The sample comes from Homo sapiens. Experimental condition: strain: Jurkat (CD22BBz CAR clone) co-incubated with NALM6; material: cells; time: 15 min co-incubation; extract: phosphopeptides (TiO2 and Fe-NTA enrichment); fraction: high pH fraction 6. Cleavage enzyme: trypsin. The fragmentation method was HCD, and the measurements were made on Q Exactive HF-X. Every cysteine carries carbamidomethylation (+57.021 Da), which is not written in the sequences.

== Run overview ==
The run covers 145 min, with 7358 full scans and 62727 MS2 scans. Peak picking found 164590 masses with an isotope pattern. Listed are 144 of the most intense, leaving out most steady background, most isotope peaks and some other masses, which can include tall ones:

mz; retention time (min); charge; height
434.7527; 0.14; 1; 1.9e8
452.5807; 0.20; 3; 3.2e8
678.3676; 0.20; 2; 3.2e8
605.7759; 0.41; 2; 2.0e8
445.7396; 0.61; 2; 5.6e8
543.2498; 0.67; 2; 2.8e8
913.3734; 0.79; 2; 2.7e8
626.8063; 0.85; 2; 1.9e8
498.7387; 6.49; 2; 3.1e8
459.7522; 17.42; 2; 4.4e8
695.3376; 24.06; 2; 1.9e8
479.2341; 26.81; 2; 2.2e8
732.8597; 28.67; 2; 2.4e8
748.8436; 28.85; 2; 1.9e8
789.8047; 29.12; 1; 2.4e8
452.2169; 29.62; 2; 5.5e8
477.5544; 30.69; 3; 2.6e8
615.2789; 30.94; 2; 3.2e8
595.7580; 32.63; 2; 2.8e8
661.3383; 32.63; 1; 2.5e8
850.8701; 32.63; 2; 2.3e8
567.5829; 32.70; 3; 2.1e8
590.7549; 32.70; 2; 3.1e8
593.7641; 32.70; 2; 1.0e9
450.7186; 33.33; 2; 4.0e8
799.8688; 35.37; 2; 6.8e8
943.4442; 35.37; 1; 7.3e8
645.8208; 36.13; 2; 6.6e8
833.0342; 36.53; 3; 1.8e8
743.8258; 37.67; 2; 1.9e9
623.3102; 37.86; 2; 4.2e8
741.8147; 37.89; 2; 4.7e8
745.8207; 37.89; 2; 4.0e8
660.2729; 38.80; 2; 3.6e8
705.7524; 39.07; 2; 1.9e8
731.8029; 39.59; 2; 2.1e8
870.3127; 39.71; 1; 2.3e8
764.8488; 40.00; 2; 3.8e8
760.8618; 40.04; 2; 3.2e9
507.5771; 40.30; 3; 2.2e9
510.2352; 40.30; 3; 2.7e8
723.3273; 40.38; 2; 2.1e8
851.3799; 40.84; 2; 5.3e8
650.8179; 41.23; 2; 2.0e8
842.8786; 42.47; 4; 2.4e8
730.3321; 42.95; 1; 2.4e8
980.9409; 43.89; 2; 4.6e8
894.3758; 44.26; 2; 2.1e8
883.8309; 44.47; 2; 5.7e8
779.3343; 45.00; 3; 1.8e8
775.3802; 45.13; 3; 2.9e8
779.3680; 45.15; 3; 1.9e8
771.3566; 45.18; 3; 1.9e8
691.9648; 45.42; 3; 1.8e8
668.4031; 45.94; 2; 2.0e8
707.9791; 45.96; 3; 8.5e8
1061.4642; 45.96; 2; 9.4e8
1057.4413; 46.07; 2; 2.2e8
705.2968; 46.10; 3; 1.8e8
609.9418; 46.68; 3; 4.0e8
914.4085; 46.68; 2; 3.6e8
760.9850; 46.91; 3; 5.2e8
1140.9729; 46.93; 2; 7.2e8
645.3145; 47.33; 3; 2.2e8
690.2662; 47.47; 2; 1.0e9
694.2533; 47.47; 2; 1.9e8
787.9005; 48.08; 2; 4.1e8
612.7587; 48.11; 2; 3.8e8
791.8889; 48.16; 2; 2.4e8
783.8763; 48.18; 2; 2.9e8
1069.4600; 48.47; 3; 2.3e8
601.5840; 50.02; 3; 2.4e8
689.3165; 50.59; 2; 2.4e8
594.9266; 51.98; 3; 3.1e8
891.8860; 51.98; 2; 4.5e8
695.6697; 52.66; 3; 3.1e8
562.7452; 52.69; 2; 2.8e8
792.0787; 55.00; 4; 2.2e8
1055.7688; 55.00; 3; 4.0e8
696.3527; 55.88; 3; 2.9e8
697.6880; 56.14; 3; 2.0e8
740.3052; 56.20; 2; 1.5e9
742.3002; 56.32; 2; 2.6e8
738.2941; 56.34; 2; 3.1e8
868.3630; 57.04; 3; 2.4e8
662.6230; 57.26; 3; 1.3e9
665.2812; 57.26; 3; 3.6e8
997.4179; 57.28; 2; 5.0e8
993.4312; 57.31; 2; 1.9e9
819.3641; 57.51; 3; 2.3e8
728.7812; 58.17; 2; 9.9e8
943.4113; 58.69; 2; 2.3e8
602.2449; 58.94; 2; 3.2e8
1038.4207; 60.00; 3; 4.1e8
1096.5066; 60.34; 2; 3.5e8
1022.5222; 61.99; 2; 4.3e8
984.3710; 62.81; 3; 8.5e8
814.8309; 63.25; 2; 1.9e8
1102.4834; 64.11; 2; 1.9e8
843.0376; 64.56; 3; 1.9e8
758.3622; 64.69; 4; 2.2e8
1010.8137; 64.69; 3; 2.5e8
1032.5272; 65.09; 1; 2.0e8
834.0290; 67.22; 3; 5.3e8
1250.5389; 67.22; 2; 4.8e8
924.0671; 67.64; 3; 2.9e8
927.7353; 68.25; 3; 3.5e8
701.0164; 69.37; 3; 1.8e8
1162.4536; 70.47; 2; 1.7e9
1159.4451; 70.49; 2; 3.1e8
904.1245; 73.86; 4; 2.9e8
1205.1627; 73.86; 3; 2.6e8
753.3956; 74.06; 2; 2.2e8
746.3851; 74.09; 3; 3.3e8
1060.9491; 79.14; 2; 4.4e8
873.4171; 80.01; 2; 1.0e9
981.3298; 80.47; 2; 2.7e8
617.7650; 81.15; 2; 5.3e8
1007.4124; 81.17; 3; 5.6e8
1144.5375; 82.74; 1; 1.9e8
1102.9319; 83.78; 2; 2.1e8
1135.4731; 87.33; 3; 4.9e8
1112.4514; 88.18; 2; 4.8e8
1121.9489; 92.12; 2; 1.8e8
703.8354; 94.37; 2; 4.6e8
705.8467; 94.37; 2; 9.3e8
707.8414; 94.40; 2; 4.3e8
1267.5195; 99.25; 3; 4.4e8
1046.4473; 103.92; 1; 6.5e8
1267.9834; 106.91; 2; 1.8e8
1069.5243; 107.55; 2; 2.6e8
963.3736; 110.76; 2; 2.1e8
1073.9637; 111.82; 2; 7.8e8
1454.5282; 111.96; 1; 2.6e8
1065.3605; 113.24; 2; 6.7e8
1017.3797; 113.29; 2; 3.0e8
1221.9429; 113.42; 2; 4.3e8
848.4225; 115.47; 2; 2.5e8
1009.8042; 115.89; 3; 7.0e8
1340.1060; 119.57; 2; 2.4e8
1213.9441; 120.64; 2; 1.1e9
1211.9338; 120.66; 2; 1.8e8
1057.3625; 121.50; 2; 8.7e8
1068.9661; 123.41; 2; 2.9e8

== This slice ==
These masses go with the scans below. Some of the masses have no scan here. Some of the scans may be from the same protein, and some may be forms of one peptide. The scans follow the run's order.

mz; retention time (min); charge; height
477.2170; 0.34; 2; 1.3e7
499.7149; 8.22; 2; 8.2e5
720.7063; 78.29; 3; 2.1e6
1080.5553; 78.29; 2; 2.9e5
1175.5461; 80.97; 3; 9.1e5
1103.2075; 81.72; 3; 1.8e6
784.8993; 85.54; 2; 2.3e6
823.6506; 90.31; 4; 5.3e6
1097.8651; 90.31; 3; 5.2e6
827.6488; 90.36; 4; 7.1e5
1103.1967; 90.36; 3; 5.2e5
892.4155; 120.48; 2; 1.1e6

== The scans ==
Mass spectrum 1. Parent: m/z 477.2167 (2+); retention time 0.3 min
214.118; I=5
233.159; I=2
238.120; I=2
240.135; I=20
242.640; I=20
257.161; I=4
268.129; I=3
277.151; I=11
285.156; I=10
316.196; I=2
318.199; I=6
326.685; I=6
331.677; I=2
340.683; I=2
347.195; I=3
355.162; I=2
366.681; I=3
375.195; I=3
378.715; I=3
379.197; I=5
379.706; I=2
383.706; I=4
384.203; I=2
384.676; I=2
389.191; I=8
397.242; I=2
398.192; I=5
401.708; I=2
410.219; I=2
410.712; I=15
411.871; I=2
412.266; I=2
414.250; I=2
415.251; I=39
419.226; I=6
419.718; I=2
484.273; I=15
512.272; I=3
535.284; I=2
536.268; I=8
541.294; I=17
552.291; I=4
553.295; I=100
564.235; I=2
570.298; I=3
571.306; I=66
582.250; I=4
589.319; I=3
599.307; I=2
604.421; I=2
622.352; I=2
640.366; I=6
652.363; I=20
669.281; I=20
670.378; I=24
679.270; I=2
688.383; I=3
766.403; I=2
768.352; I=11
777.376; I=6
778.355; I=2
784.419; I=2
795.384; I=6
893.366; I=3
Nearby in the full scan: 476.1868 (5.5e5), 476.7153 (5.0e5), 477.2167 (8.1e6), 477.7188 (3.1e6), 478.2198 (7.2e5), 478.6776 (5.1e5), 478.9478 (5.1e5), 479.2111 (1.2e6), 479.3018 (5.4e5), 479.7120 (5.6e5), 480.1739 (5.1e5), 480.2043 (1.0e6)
ID: ANVSS[+79.9663]PHR[+6.0201] (good, 90%)
Fragment ions: 318.199 is y(2), 415.251 is y(3), 582.250 is y(4), 669.281 is y(5), 768.352 is y(6), 384.676 is y(6)++, 285.156 is b(3), 397.242 is y(3)-H2O, 484.273 is y(4)-H3PO4, 564.235 is y(4)-H2O, 242.640 is y(4)-H3PO4++, 571.306 is y(5)-H3PO4, 670.378 is y(6)-H3PO4, 784.419 is y(7)-H3PO4, 268.129 is b(3)-NH3, 355.162 is b(4)-NH3, 257.161 is a(3), 214.118 is NV internal

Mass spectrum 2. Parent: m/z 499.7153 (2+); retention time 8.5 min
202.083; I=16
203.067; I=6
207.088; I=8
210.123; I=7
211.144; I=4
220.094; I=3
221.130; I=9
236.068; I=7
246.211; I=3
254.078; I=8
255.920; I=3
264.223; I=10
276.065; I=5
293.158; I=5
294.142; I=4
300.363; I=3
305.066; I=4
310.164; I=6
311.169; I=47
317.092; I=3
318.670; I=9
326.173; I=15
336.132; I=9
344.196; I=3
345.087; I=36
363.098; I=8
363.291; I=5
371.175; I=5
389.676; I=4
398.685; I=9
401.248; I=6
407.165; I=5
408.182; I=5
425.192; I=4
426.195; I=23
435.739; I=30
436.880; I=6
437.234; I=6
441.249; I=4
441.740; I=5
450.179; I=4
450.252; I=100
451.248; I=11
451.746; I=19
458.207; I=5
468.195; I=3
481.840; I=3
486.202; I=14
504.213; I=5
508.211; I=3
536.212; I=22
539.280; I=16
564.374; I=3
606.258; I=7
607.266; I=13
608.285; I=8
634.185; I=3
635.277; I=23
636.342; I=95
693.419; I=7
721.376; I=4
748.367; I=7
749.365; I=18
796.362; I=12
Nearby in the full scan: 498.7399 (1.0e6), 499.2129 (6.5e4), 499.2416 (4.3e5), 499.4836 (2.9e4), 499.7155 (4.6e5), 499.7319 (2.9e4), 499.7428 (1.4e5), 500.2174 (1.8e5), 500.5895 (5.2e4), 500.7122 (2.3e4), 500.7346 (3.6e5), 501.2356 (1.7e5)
ID: DSCPLDCK[+4.0251] (firm, 99%)
Fragment ions: 311.169 is y(2), 426.195 is y(3), 539.280 is y(4), 636.342 is y(5), 318.670 is y(5)++, 796.362 is y(6), 398.685 is y(6)++, 203.067 is b(2), 363.098 is b(3), 293.158 is y(2)-H2O, 294.142 is y(2)-NH3, 408.182 is y(3)-H2O, 389.676 is y(6)-H2O++, 345.087 is b(3)-H2O, 326.173 is PLD internal, 371.175 is CPL internal, 458.207 is SCPL internal, 486.202 is CPLD internal

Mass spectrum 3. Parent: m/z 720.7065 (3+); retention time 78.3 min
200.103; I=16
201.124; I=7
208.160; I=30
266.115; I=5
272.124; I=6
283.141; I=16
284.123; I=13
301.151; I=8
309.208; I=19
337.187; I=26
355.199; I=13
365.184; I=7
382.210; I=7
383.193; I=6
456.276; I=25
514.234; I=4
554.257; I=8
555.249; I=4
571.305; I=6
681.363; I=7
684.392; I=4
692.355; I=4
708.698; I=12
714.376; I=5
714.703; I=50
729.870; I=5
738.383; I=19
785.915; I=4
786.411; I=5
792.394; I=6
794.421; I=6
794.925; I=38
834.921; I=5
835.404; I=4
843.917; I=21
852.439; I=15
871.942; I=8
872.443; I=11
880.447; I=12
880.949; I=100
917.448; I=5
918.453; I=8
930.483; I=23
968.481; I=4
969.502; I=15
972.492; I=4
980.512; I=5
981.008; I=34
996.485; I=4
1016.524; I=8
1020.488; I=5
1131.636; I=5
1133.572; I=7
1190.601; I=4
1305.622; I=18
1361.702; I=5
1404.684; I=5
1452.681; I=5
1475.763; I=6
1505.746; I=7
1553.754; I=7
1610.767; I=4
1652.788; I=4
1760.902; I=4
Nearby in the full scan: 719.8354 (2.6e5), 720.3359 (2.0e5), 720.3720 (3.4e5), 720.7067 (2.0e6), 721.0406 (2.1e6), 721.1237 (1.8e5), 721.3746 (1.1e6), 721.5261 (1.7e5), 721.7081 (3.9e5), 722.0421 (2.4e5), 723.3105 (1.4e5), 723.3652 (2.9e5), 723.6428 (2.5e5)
ID: QATVGDINTER[+6.0201]PGMLDFTGK[+4.0251] (firm, 99%)
Fragment ions: 208.160 is y(2), 309.208 is y(3), 456.276 is y(4), 571.305 is y(5), 684.392 is y(6), 872.443 is y(8), 969.502 is y(9), 681.363 is y(12)++, 1475.763 is y(13), 738.383 is y(13)++, 794.925 is y(14)++, 852.439 is y(15)++, 1760.902 is y(16), 880.949 is y(16)++, 930.483 is y(17)++, 981.008 is y(18)++, 1016.524 is y(19)++, 200.103 is b(2), 301.151 is b(3), 785.915 is y(14)-H2O++, 871.942 is y(16)-H2O++, 972.492 is y(18)-NH3++, 283.141 is b(3)-H2O, 284.123 is b(3)-NH3, 382.210 is b(4)-H2O, 383.193 is b(4)-NH3, 554.257 is b(6)-H2O, 843.917 is b(16)-H2O++, 917.448 is b(17)-H2O++, 996.485 is b(19)-H2O++, 714.703 is precursor-H2O+++, 201.124 is TV internal, 272.124 is VGD internal, 514.234 is PGMLD internal, 786.411 is y(14)-H2O++ iso1

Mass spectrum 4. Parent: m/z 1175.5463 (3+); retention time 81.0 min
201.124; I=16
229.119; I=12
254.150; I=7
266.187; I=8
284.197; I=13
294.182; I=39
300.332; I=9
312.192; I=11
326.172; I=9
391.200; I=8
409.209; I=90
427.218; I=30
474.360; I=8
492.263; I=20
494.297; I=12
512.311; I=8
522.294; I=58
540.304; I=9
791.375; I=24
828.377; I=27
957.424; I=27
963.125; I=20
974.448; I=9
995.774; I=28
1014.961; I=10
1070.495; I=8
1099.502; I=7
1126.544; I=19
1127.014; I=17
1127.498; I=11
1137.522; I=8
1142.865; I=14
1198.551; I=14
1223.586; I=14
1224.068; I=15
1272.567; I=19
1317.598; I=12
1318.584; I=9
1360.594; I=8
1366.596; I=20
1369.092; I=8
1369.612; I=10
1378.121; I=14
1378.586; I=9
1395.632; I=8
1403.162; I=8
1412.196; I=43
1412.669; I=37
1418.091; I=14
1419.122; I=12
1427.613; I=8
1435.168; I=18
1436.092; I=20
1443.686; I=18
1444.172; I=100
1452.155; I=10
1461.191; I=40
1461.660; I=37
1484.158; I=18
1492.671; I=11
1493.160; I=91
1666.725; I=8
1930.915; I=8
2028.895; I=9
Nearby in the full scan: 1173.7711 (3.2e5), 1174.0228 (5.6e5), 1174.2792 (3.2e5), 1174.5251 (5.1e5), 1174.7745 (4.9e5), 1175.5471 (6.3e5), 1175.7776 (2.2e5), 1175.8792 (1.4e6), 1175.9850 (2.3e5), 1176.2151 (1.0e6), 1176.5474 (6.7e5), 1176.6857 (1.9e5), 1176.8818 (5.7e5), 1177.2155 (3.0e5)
ID: DLPTIPGVTSPSSDEPPM[+15.9949]EASQSHLR[+6.0201]NS[+79.9663]PEDK[+4.0251] (fair, 65%); DLPTIPGVTSPSSDEPPM[+15.9949]EASQS[+79.9663]HLR[+6.0201]NSPEDK[+4.0251] (speculative, 15%); DLPTIPGVTSPSSDEPPM[+15.9949]EAS[+79.9663]QSHLR[+6.0201]NSPEDK[+4.0251] (speculative, 5%)
Fragment ions under the best match: 492.263 is y(4), 2028.895 is y(17), 1014.961 is y(17)++, 1272.567 is y(22)++, 1366.596 is y(24)++, 1493.160 is y(27)++, 1099.502 is y(30)+++, 229.119 is b(2), 326.172 is b(3), 427.218 is b(4), 540.304 is b(5), 957.424 is y(16)-H2O++, 1930.915 is y(17)-H3PO4, 1317.598 is y(24)-H3PO4++, 1444.172 is y(27)-H3PO4++, 1484.158 is y(27)-H2O++, 409.209 is b(4)-H2O, 522.294 is b(5)-H2O, 201.124 is a(2), 512.311 is a(5), 254.150 is PGV internal, 294.182 is LPT-H2O internal, 312.192 is LPT internal

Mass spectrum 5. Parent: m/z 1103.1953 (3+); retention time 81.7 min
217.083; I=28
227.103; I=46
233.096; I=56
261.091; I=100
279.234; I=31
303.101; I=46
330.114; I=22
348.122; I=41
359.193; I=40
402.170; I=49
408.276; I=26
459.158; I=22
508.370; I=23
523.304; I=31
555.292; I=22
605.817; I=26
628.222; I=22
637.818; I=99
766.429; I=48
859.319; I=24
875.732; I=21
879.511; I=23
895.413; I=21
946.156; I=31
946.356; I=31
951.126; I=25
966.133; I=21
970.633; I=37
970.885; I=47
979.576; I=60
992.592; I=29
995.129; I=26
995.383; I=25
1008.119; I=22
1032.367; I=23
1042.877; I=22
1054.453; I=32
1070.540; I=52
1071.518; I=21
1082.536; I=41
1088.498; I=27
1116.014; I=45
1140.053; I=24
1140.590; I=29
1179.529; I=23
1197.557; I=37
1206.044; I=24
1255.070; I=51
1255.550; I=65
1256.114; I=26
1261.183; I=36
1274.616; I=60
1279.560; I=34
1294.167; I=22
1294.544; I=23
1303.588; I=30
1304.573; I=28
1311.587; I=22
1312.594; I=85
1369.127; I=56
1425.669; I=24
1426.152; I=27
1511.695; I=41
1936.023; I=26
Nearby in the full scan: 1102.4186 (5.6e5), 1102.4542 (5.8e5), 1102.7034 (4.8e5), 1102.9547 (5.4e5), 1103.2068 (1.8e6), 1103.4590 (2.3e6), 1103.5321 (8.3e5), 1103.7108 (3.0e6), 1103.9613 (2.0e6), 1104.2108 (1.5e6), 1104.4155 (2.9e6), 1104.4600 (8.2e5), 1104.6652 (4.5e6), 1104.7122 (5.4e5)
ID: T[+79.9663]PPR[+6.0201]DLPTIPGVTSPSSDEPPM[+15.9949]EASQSHLR[+6.0201] (tentative, 55%)
Fragment ions: 1274.616 is y(11), 637.818 is y(11)++, 895.413 is y(16)++, 1116.014 is y(21)++, 605.817 is y(11)-CH4SO++, 555.292 is b(5)-H3PO4, 979.576 is b(9)-H3PO4, 1179.529 is b(22)-NH3++, 1279.560 is b(24)-NH3++, 1070.540 is precursor-H3PO4+++

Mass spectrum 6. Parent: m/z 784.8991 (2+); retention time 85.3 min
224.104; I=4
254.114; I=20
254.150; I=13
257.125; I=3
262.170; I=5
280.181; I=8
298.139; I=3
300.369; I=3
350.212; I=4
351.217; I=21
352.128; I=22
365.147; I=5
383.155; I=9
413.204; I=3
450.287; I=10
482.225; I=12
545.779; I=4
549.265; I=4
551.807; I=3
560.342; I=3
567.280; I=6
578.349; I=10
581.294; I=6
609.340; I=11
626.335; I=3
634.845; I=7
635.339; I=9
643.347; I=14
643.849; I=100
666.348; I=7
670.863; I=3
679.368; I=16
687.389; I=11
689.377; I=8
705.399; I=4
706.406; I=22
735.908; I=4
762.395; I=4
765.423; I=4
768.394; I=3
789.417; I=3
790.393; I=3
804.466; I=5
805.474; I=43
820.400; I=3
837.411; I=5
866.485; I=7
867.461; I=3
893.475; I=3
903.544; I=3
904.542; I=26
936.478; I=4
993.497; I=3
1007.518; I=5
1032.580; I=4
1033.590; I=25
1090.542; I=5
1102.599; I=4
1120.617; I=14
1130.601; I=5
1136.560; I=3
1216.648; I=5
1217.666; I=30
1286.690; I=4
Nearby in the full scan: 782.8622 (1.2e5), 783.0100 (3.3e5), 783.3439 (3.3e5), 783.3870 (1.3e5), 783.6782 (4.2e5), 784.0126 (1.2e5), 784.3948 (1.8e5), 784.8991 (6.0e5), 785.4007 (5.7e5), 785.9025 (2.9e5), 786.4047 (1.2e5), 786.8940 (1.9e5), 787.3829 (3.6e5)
ID: LAS[+79.9663]PSEVVQQVAEK[+4.0251] (firm, 99%)
Fragment ions: 280.181 is y(2), 351.217 is y(3), 450.287 is y(4), 578.349 is y(5), 706.406 is y(6), 805.474 is y(7), 904.542 is y(8), 1033.590 is y(9), 1120.617 is y(10), 1217.666 is y(11), 609.340 is y(11)++, 352.128 is b(3), 262.170 is y(2)-H2O, 560.342 is y(5)-H2O, 689.377 is y(6)-NH3, 1102.599 is y(10)-H2O, 551.807 is y(10)-H2O++, 1286.690 is y(12)-H3PO4, 643.849 is y(12)-H3PO4++, 679.368 is y(13)-H3PO4++, 254.150 is b(3)-H3PO4, 567.280 is b(6)-H3PO4, 666.348 is b(7)-H3PO4, 765.423 is b(8)-H3PO4, 893.475 is b(9)-H3PO4, 735.908 is precursor-H3PO4++, 257.125 is QQ internal, 413.204 is PSEV internal

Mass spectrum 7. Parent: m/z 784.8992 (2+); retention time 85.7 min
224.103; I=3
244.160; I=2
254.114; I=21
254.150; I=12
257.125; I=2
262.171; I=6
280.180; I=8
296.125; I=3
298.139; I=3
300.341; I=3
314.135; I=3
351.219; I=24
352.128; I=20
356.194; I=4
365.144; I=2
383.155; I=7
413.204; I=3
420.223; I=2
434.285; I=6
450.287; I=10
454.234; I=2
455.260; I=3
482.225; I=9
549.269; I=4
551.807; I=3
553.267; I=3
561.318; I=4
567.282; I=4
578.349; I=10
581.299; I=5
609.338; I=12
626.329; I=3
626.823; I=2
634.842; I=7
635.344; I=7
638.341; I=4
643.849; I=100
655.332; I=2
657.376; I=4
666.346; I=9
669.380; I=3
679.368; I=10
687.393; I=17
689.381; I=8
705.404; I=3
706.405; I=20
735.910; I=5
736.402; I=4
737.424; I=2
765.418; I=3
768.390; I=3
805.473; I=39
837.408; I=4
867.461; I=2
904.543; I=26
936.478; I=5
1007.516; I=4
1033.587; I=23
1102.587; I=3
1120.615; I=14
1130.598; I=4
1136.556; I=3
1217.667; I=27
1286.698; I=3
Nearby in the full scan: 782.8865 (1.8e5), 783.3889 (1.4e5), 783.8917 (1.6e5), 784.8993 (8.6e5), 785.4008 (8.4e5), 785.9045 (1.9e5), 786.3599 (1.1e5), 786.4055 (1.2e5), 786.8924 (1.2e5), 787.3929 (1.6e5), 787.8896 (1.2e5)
The same precursor as scan 6 and at about the same time. The peaks in common include that scan's y(5), y(6), y(7), y(8), y(9), y(10), y(11) and y(11)++.
ID: LAS[+79.9663]PSEVVQQVAEK[+4.0251] (firm, 99%)
Fragment ions: 280.180 is y(2), 351.219 is y(3), 450.287 is y(4), 578.349 is y(5), 706.405 is y(6), 805.473 is y(7), 904.543 is y(8), 1033.587 is y(9), 1120.615 is y(10), 1217.667 is y(11), 609.338 is y(11)++, 352.128 is b(3), 262.171 is y(2)-H2O, 561.318 is y(5)-NH3, 689.381 is y(6)-NH3, 551.807 is y(10)-H2O++, 1286.698 is y(12)-H3PO4, 643.849 is y(12)-H3PO4++, 679.368 is y(13)-H3PO4++, 254.150 is b(3)-H3PO4, 567.282 is b(6)-H3PO4, 666.346 is b(7)-H3PO4, 765.418 is b(8)-H3PO4, 735.910 is precursor-H3PO4++, 257.125 is QQ internal, 296.125 is PSE-H2O internal, 314.135 is PSE internal, 356.194 is VQQ internal, 413.204 is PSEV internal, 455.260 is VVQQ internal

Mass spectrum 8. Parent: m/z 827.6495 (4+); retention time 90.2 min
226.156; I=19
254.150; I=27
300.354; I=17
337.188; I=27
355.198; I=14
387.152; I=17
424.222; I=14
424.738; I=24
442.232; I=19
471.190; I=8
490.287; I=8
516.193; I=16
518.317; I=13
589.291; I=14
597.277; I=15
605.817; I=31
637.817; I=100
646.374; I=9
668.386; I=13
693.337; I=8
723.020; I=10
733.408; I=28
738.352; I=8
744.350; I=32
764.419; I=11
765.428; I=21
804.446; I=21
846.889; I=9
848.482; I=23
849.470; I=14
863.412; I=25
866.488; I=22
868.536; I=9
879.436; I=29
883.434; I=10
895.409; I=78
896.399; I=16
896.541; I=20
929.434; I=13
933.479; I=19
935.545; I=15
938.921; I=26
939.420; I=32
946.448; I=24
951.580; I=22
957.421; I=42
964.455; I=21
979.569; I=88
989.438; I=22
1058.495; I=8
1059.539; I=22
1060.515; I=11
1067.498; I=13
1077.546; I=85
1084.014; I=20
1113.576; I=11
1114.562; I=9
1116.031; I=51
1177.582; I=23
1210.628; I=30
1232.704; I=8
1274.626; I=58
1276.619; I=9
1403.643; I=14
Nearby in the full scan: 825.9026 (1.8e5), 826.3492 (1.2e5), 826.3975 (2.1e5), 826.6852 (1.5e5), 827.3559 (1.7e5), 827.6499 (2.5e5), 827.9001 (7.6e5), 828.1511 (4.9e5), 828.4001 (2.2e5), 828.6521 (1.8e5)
ID: T[+79.9663]PPR[+6.0201]DLPTIPGVTSPSSDEPPM[+15.9949]EASQSHLR[+6.0201] (firm, 99%)
Fragment ions: 518.317 is y(4), 646.374 is y(5), 733.408 is y(6), 804.446 is y(7), 933.479 is y(8), 1177.582 is y(10), 589.291 is y(10)++, 1274.626 is y(11), 637.817 is y(11)++, 846.889 is y(15)++, 895.409 is y(16)++, 597.277 is y(16)+++, 938.921 is y(17)++, 989.438 is y(18)++, 1067.498 is y(20)++, 1116.031 is y(21)++, 744.350 is y(21)+++, 863.412 is b(7), 964.455 is b(8), 1077.546 is b(9), 1113.576 is y(10)-CH4SO, 1210.628 is y(11)-CH4SO, 605.817 is y(11)-CH4SO++, 693.337 is y(12)-H2O++, 1058.495 is y(20)-H2O++, 668.386 is b(6)-H3PO4, 765.428 is b(7)-H3PO4, 866.488 is b(8)-H3PO4, 946.448 is b(8)-H2O, 979.569 is b(9)-H3PO4, 1059.539 is b(9)-H2O, 1060.515 is b(9)-NH3, 490.287 is b(9)-H3PO4++, 1232.704 is b(12)-H3PO4, 254.150 is PGV internal, 355.198 is PGVT internal, 387.152 is PSSD internal, 442.232 is PGVTS internal, 471.190 is EPPM[+15.9949] internal, 516.193 is PSSDE internal, 939.420 is y(17)++ iso1

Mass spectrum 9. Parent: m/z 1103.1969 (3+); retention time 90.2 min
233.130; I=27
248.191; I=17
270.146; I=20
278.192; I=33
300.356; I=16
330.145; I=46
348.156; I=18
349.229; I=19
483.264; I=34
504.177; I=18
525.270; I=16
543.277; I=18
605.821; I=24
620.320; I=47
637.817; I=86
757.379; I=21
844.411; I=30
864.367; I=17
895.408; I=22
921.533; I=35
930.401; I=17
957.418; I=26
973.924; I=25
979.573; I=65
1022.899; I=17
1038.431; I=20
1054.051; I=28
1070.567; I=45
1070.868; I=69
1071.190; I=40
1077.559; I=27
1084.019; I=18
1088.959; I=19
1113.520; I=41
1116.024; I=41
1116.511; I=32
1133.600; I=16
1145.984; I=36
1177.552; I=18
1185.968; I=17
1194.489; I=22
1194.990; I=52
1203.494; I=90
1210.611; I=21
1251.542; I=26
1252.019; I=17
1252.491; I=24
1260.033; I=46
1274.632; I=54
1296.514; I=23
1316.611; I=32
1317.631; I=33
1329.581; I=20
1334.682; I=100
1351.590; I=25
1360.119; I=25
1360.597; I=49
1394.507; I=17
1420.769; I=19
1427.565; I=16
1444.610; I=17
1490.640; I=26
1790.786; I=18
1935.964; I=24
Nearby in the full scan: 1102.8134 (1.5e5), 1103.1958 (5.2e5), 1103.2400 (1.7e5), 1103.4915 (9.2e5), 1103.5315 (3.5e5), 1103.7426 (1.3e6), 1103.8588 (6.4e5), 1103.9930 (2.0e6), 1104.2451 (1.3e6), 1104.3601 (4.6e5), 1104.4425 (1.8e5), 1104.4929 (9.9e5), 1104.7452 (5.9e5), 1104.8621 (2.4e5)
Same neutral mass as scan 8, at another charge and at about the same time. Recurring here: scan 8's b(9), y(11), y(11)++, y(16)++ and y(21)++.
ID: T[+79.9663]PPR[+6.0201]DLPTIPGVTSPSSDEPPM[+15.9949]EASQSHLR[+6.0201] (tentative, 55%)
Fragment ions: 1177.552 is y(10), 1274.632 is y(11), 637.817 is y(11)++, 895.408 is y(16)++, 1116.024 is y(21)++, 1077.559 is b(9), 605.821 is y(11)-CH4SO++, 930.401 is y(17)-NH3++, 1084.019 is y(21)-CH4SO++, 979.573 is b(9)-H3PO4, 1420.769 is b(14)-H3PO4, 1935.964 is b(19)-H3PO4

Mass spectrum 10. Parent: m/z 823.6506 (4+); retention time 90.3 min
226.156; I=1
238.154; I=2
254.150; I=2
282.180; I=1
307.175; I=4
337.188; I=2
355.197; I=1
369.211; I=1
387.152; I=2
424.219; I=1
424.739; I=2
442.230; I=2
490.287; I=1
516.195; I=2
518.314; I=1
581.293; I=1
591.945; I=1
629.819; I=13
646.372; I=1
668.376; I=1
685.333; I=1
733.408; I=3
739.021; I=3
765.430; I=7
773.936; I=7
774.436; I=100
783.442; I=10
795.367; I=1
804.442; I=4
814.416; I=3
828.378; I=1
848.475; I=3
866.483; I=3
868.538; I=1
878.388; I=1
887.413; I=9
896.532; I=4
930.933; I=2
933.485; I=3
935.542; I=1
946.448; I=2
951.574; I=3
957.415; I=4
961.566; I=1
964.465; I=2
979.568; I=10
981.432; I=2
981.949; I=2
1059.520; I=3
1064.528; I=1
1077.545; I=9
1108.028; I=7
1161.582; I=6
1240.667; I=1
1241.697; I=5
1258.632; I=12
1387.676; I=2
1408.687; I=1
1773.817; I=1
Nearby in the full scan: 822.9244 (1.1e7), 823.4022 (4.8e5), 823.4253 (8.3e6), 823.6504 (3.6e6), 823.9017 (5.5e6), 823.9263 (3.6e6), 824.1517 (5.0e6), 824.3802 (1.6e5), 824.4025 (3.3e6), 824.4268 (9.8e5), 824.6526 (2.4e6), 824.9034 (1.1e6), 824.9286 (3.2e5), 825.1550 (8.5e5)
Relative to scan 8, this peptide measures about 16.00 Da lighter. The peaks in common include scan 8's b(8), b(9), y(4), y(5), y(6), y(7) and y(8). Moved by the same mass, divided by the ion's charge: that scan's y(10) to 1161.582, y(10)++ to 581.293, y(11) to 1258.632, y(11)++ to 629.819, y(16)++ to 887.413.
ID: T[+79.9663]PPR[+6.0201]DLPTIPGVTSPSSDEPPMEASQSHLR[+6.0201] (good, 95%)
Fragment ions: 518.314 is y(4), 646.372 is y(5), 733.408 is y(6), 804.442 is y(7), 933.485 is y(8), 1064.528 is y(9), 1161.582 is y(10), 581.293 is y(10)++, 1258.632 is y(11), 629.819 is y(11)++, 1387.676 is y(12), 795.367 is y(14)++, 1773.817 is y(16), 887.413 is y(16)++, 591.945 is y(16)+++, 930.933 is y(17)++, 1108.028 is y(21)++, 739.021 is y(21)+++, 964.465 is b(8), 1077.545 is b(9), 685.333 is y(12)-H2O++, 668.376 is b(6)-H3PO4, 765.430 is b(7)-H3PO4, 866.483 is b(8)-H3PO4, 946.448 is b(8)-H2O, 979.568 is b(9)-H3PO4, 490.287 is b(9)-H3PO4++, 254.150 is PGV internal, 355.197 is PGVT internal, 369.211 is TIPG internal, 387.152 is PSSD internal, 442.230 is PGVTS internal, 516.195 is PSSDE internal

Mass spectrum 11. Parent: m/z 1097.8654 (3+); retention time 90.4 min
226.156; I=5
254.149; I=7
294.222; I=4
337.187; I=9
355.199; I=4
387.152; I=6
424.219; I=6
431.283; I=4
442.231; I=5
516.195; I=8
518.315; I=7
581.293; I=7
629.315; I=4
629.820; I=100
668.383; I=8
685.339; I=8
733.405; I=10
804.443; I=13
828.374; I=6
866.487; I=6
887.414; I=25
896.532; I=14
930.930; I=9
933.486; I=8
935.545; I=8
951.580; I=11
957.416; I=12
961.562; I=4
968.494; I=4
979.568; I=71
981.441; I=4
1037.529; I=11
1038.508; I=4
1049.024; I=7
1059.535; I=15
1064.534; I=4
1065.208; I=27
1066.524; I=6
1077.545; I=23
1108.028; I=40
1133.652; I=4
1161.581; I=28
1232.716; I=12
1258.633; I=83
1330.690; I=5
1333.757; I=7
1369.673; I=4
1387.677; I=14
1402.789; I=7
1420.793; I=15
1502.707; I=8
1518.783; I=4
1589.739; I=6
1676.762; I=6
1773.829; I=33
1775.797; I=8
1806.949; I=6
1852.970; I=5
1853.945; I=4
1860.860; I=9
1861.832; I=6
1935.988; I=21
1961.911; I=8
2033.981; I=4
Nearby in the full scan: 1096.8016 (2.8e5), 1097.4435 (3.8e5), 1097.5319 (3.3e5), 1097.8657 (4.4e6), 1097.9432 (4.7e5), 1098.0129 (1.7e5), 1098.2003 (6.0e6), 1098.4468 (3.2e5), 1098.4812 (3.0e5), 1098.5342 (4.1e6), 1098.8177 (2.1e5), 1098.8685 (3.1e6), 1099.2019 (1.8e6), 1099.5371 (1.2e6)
The same neutral mass as scan 10, at another charge and at about the same time. Recurring here: that scan's y(10)++, y(11), y(11)++, y(12), y(16), y(16)++, y(17)++ and y(21)++.
ID: T[+79.9663]PPR[+6.0201]DLPTIPGVTSPSSDEPPMEASQSHLR[+6.0201] (firm, 98%)
Fragment ions: 294.222 is y(2), 431.283 is y(3), 518.315 is y(4), 733.405 is y(6), 804.443 is y(7), 933.486 is y(8), 1064.534 is y(9), 1161.581 is y(10), 581.293 is y(10)++, 1258.633 is y(11), 629.820 is y(11)++, 1387.677 is y(12), 1502.707 is y(13), 1589.739 is y(14), 1676.762 is y(15), 1773.829 is y(16), 887.414 is y(16)++, 1860.860 is y(17), 930.930 is y(17)++, 1961.911 is y(18), 1108.028 is y(21)++, 1037.529 is y(29)+++, 1077.545 is b(9), 1330.690 is b(12), 1518.783 is b(14), 1369.673 is y(12)-H2O, 685.339 is y(12)-H2O++, 668.383 is b(6)-H3PO4, 866.487 is b(8)-H3PO4, 979.568 is b(9)-H3PO4, 1059.535 is b(9)-H2O, 1133.652 is b(11)-H3PO4, 1232.716 is b(12)-H3PO4, 1333.757 is b(13)-H3PO4, 1420.793 is b(14)-H3PO4, 1806.949 is b(18)-H3PO4, 1935.988 is b(19)-H3PO4, 968.494 is b(19)-H3PO4++, 1065.208 is precursor-H3PO4+++, 254.149 is PGV internal, 355.199 is PGVT internal, 387.152 is PSSD internal, 442.231 is PGVTS internal, 516.195 is PSSDE internal

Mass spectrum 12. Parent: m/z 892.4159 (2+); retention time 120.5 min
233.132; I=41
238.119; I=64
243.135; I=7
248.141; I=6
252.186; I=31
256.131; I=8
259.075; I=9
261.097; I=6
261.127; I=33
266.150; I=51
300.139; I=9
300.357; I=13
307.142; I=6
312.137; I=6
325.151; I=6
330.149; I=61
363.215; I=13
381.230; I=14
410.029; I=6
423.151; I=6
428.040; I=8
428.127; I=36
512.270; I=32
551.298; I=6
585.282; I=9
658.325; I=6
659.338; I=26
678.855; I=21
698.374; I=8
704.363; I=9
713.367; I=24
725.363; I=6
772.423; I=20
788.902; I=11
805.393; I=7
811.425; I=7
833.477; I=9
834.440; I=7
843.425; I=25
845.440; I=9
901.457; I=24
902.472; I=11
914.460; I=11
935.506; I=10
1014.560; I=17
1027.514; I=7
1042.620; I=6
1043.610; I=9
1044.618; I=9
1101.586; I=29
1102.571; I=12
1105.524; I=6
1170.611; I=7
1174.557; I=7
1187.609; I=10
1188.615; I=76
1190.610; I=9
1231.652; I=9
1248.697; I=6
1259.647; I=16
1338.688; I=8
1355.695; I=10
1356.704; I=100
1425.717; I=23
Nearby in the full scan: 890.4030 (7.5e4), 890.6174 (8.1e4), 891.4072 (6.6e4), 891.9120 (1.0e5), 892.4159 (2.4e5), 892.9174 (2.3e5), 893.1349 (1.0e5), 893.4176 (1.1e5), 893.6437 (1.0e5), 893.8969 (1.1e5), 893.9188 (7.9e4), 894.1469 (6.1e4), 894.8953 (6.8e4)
ID: M[+15.9949]LS[+79.9663]PASSLELFMETK[+4.0251] (firm, 99%)
Fragment ions: 252.186 is y(2), 381.230 is y(3), 512.270 is y(4), 659.338 is y(5), 772.423 is y(6), 901.457 is y(7), 1014.560 is y(8), 1101.586 is y(9), 551.298 is y(9)++, 1188.615 is y(10), 1259.647 is y(11), 1356.704 is y(12), 678.855 is y(12)++, 261.127 is b(2), 428.127 is b(3), 363.215 is y(3)-H2O, 1170.611 is y(10)-H2O, 1338.688 is y(12)-H2O, 1425.717 is y(13)-H3PO4, 713.367 is y(13)-H3PO4++, 330.149 is b(3)-H3PO4, 1027.514 is b(10)-H3PO4, 233.132 is a(2), 843.425 is precursor-H3PO4++, 238.119 is PAS-H2O internal, 243.135 is LE internal, 256.131 is PAS internal

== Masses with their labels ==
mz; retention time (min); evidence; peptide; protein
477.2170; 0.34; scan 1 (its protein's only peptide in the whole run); ANVSS[+79.9663]PHR[+6.0201]; PSMF1 (rests on one peptide)
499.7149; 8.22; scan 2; DSCPLDCK[+4.0251]; SRSF3
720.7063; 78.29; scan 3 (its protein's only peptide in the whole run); QATVGDINTER[+6.0201]PGMLDFTGK[+4.0251]; DBI (rests on one peptide)
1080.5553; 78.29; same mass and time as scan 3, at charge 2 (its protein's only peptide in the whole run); QATVGDINTER[+6.0201]PGMLDFTGK[+4.0251]; DBI (rests on one peptide)
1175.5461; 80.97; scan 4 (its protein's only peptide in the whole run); DLPTIPGVTSPSSDEPPM[+15.9949]EASQSHLR[+6.0201]NS[+79.9663]PEDK[+4.0251] (site uncertain); EIF4EBP1 (rests on one peptide)
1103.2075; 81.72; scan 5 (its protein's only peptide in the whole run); T[+79.9663]PPR[+6.0201]DLPTIPGVTSPSSDEPPM[+15.9949]EASQSHLR[+6.0201] (uncertain); EIF4EBP1, if the peptide is right (rests on one peptide)
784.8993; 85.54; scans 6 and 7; LAS[+79.9663]PSEVVQQVAEK[+4.0251]; HIVEP2
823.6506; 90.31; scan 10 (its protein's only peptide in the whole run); T[+79.9663]PPR[+6.0201]DLPTIPGVTSPSSDEPPMEASQSHLR[+6.0201]; EIF4EBP1 (rests on one peptide)
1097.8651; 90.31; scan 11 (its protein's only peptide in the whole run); T[+79.9663]PPR[+6.0201]DLPTIPGVTSPSSDEPPMEASQSHLR[+6.0201]; EIF4EBP1 (rests on one peptide)
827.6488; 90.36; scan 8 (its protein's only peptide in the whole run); T[+79.9663]PPR[+6.0201]DLPTIPGVTSPSSDEPPM[+15.9949]EASQSHLR[+6.0201]; EIF4EBP1 (rests on one peptide)
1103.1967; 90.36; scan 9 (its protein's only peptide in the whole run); T[+79.9663]PPR[+6.0201]DLPTIPGVTSPSSDEPPM[+15.9949]EASQSHLR[+6.0201] (uncertain); EIF4EBP1, if the peptide is right (rests on one peptide)
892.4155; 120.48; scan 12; M[+15.9949]LS[+79.9663]PASSLELFMETK[+4.0251]; HIVEP2

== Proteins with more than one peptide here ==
- Scans 4, 8, 10 and 11: 2 peptides of Eukaryotic translation initiation factor 4E-binding protein 1 (EIF4EBP1, Q13541). These scans cover residues 70-105 of its 118 residues. Scans 5 and 9 may belong here too.
- Scans 6, 7 and 12: 2 peptides of Transcription factor HIVEP2 (HIVEP2, P31629). These scans cover residues 69-82 and 1441-1455 of its 2446 residues.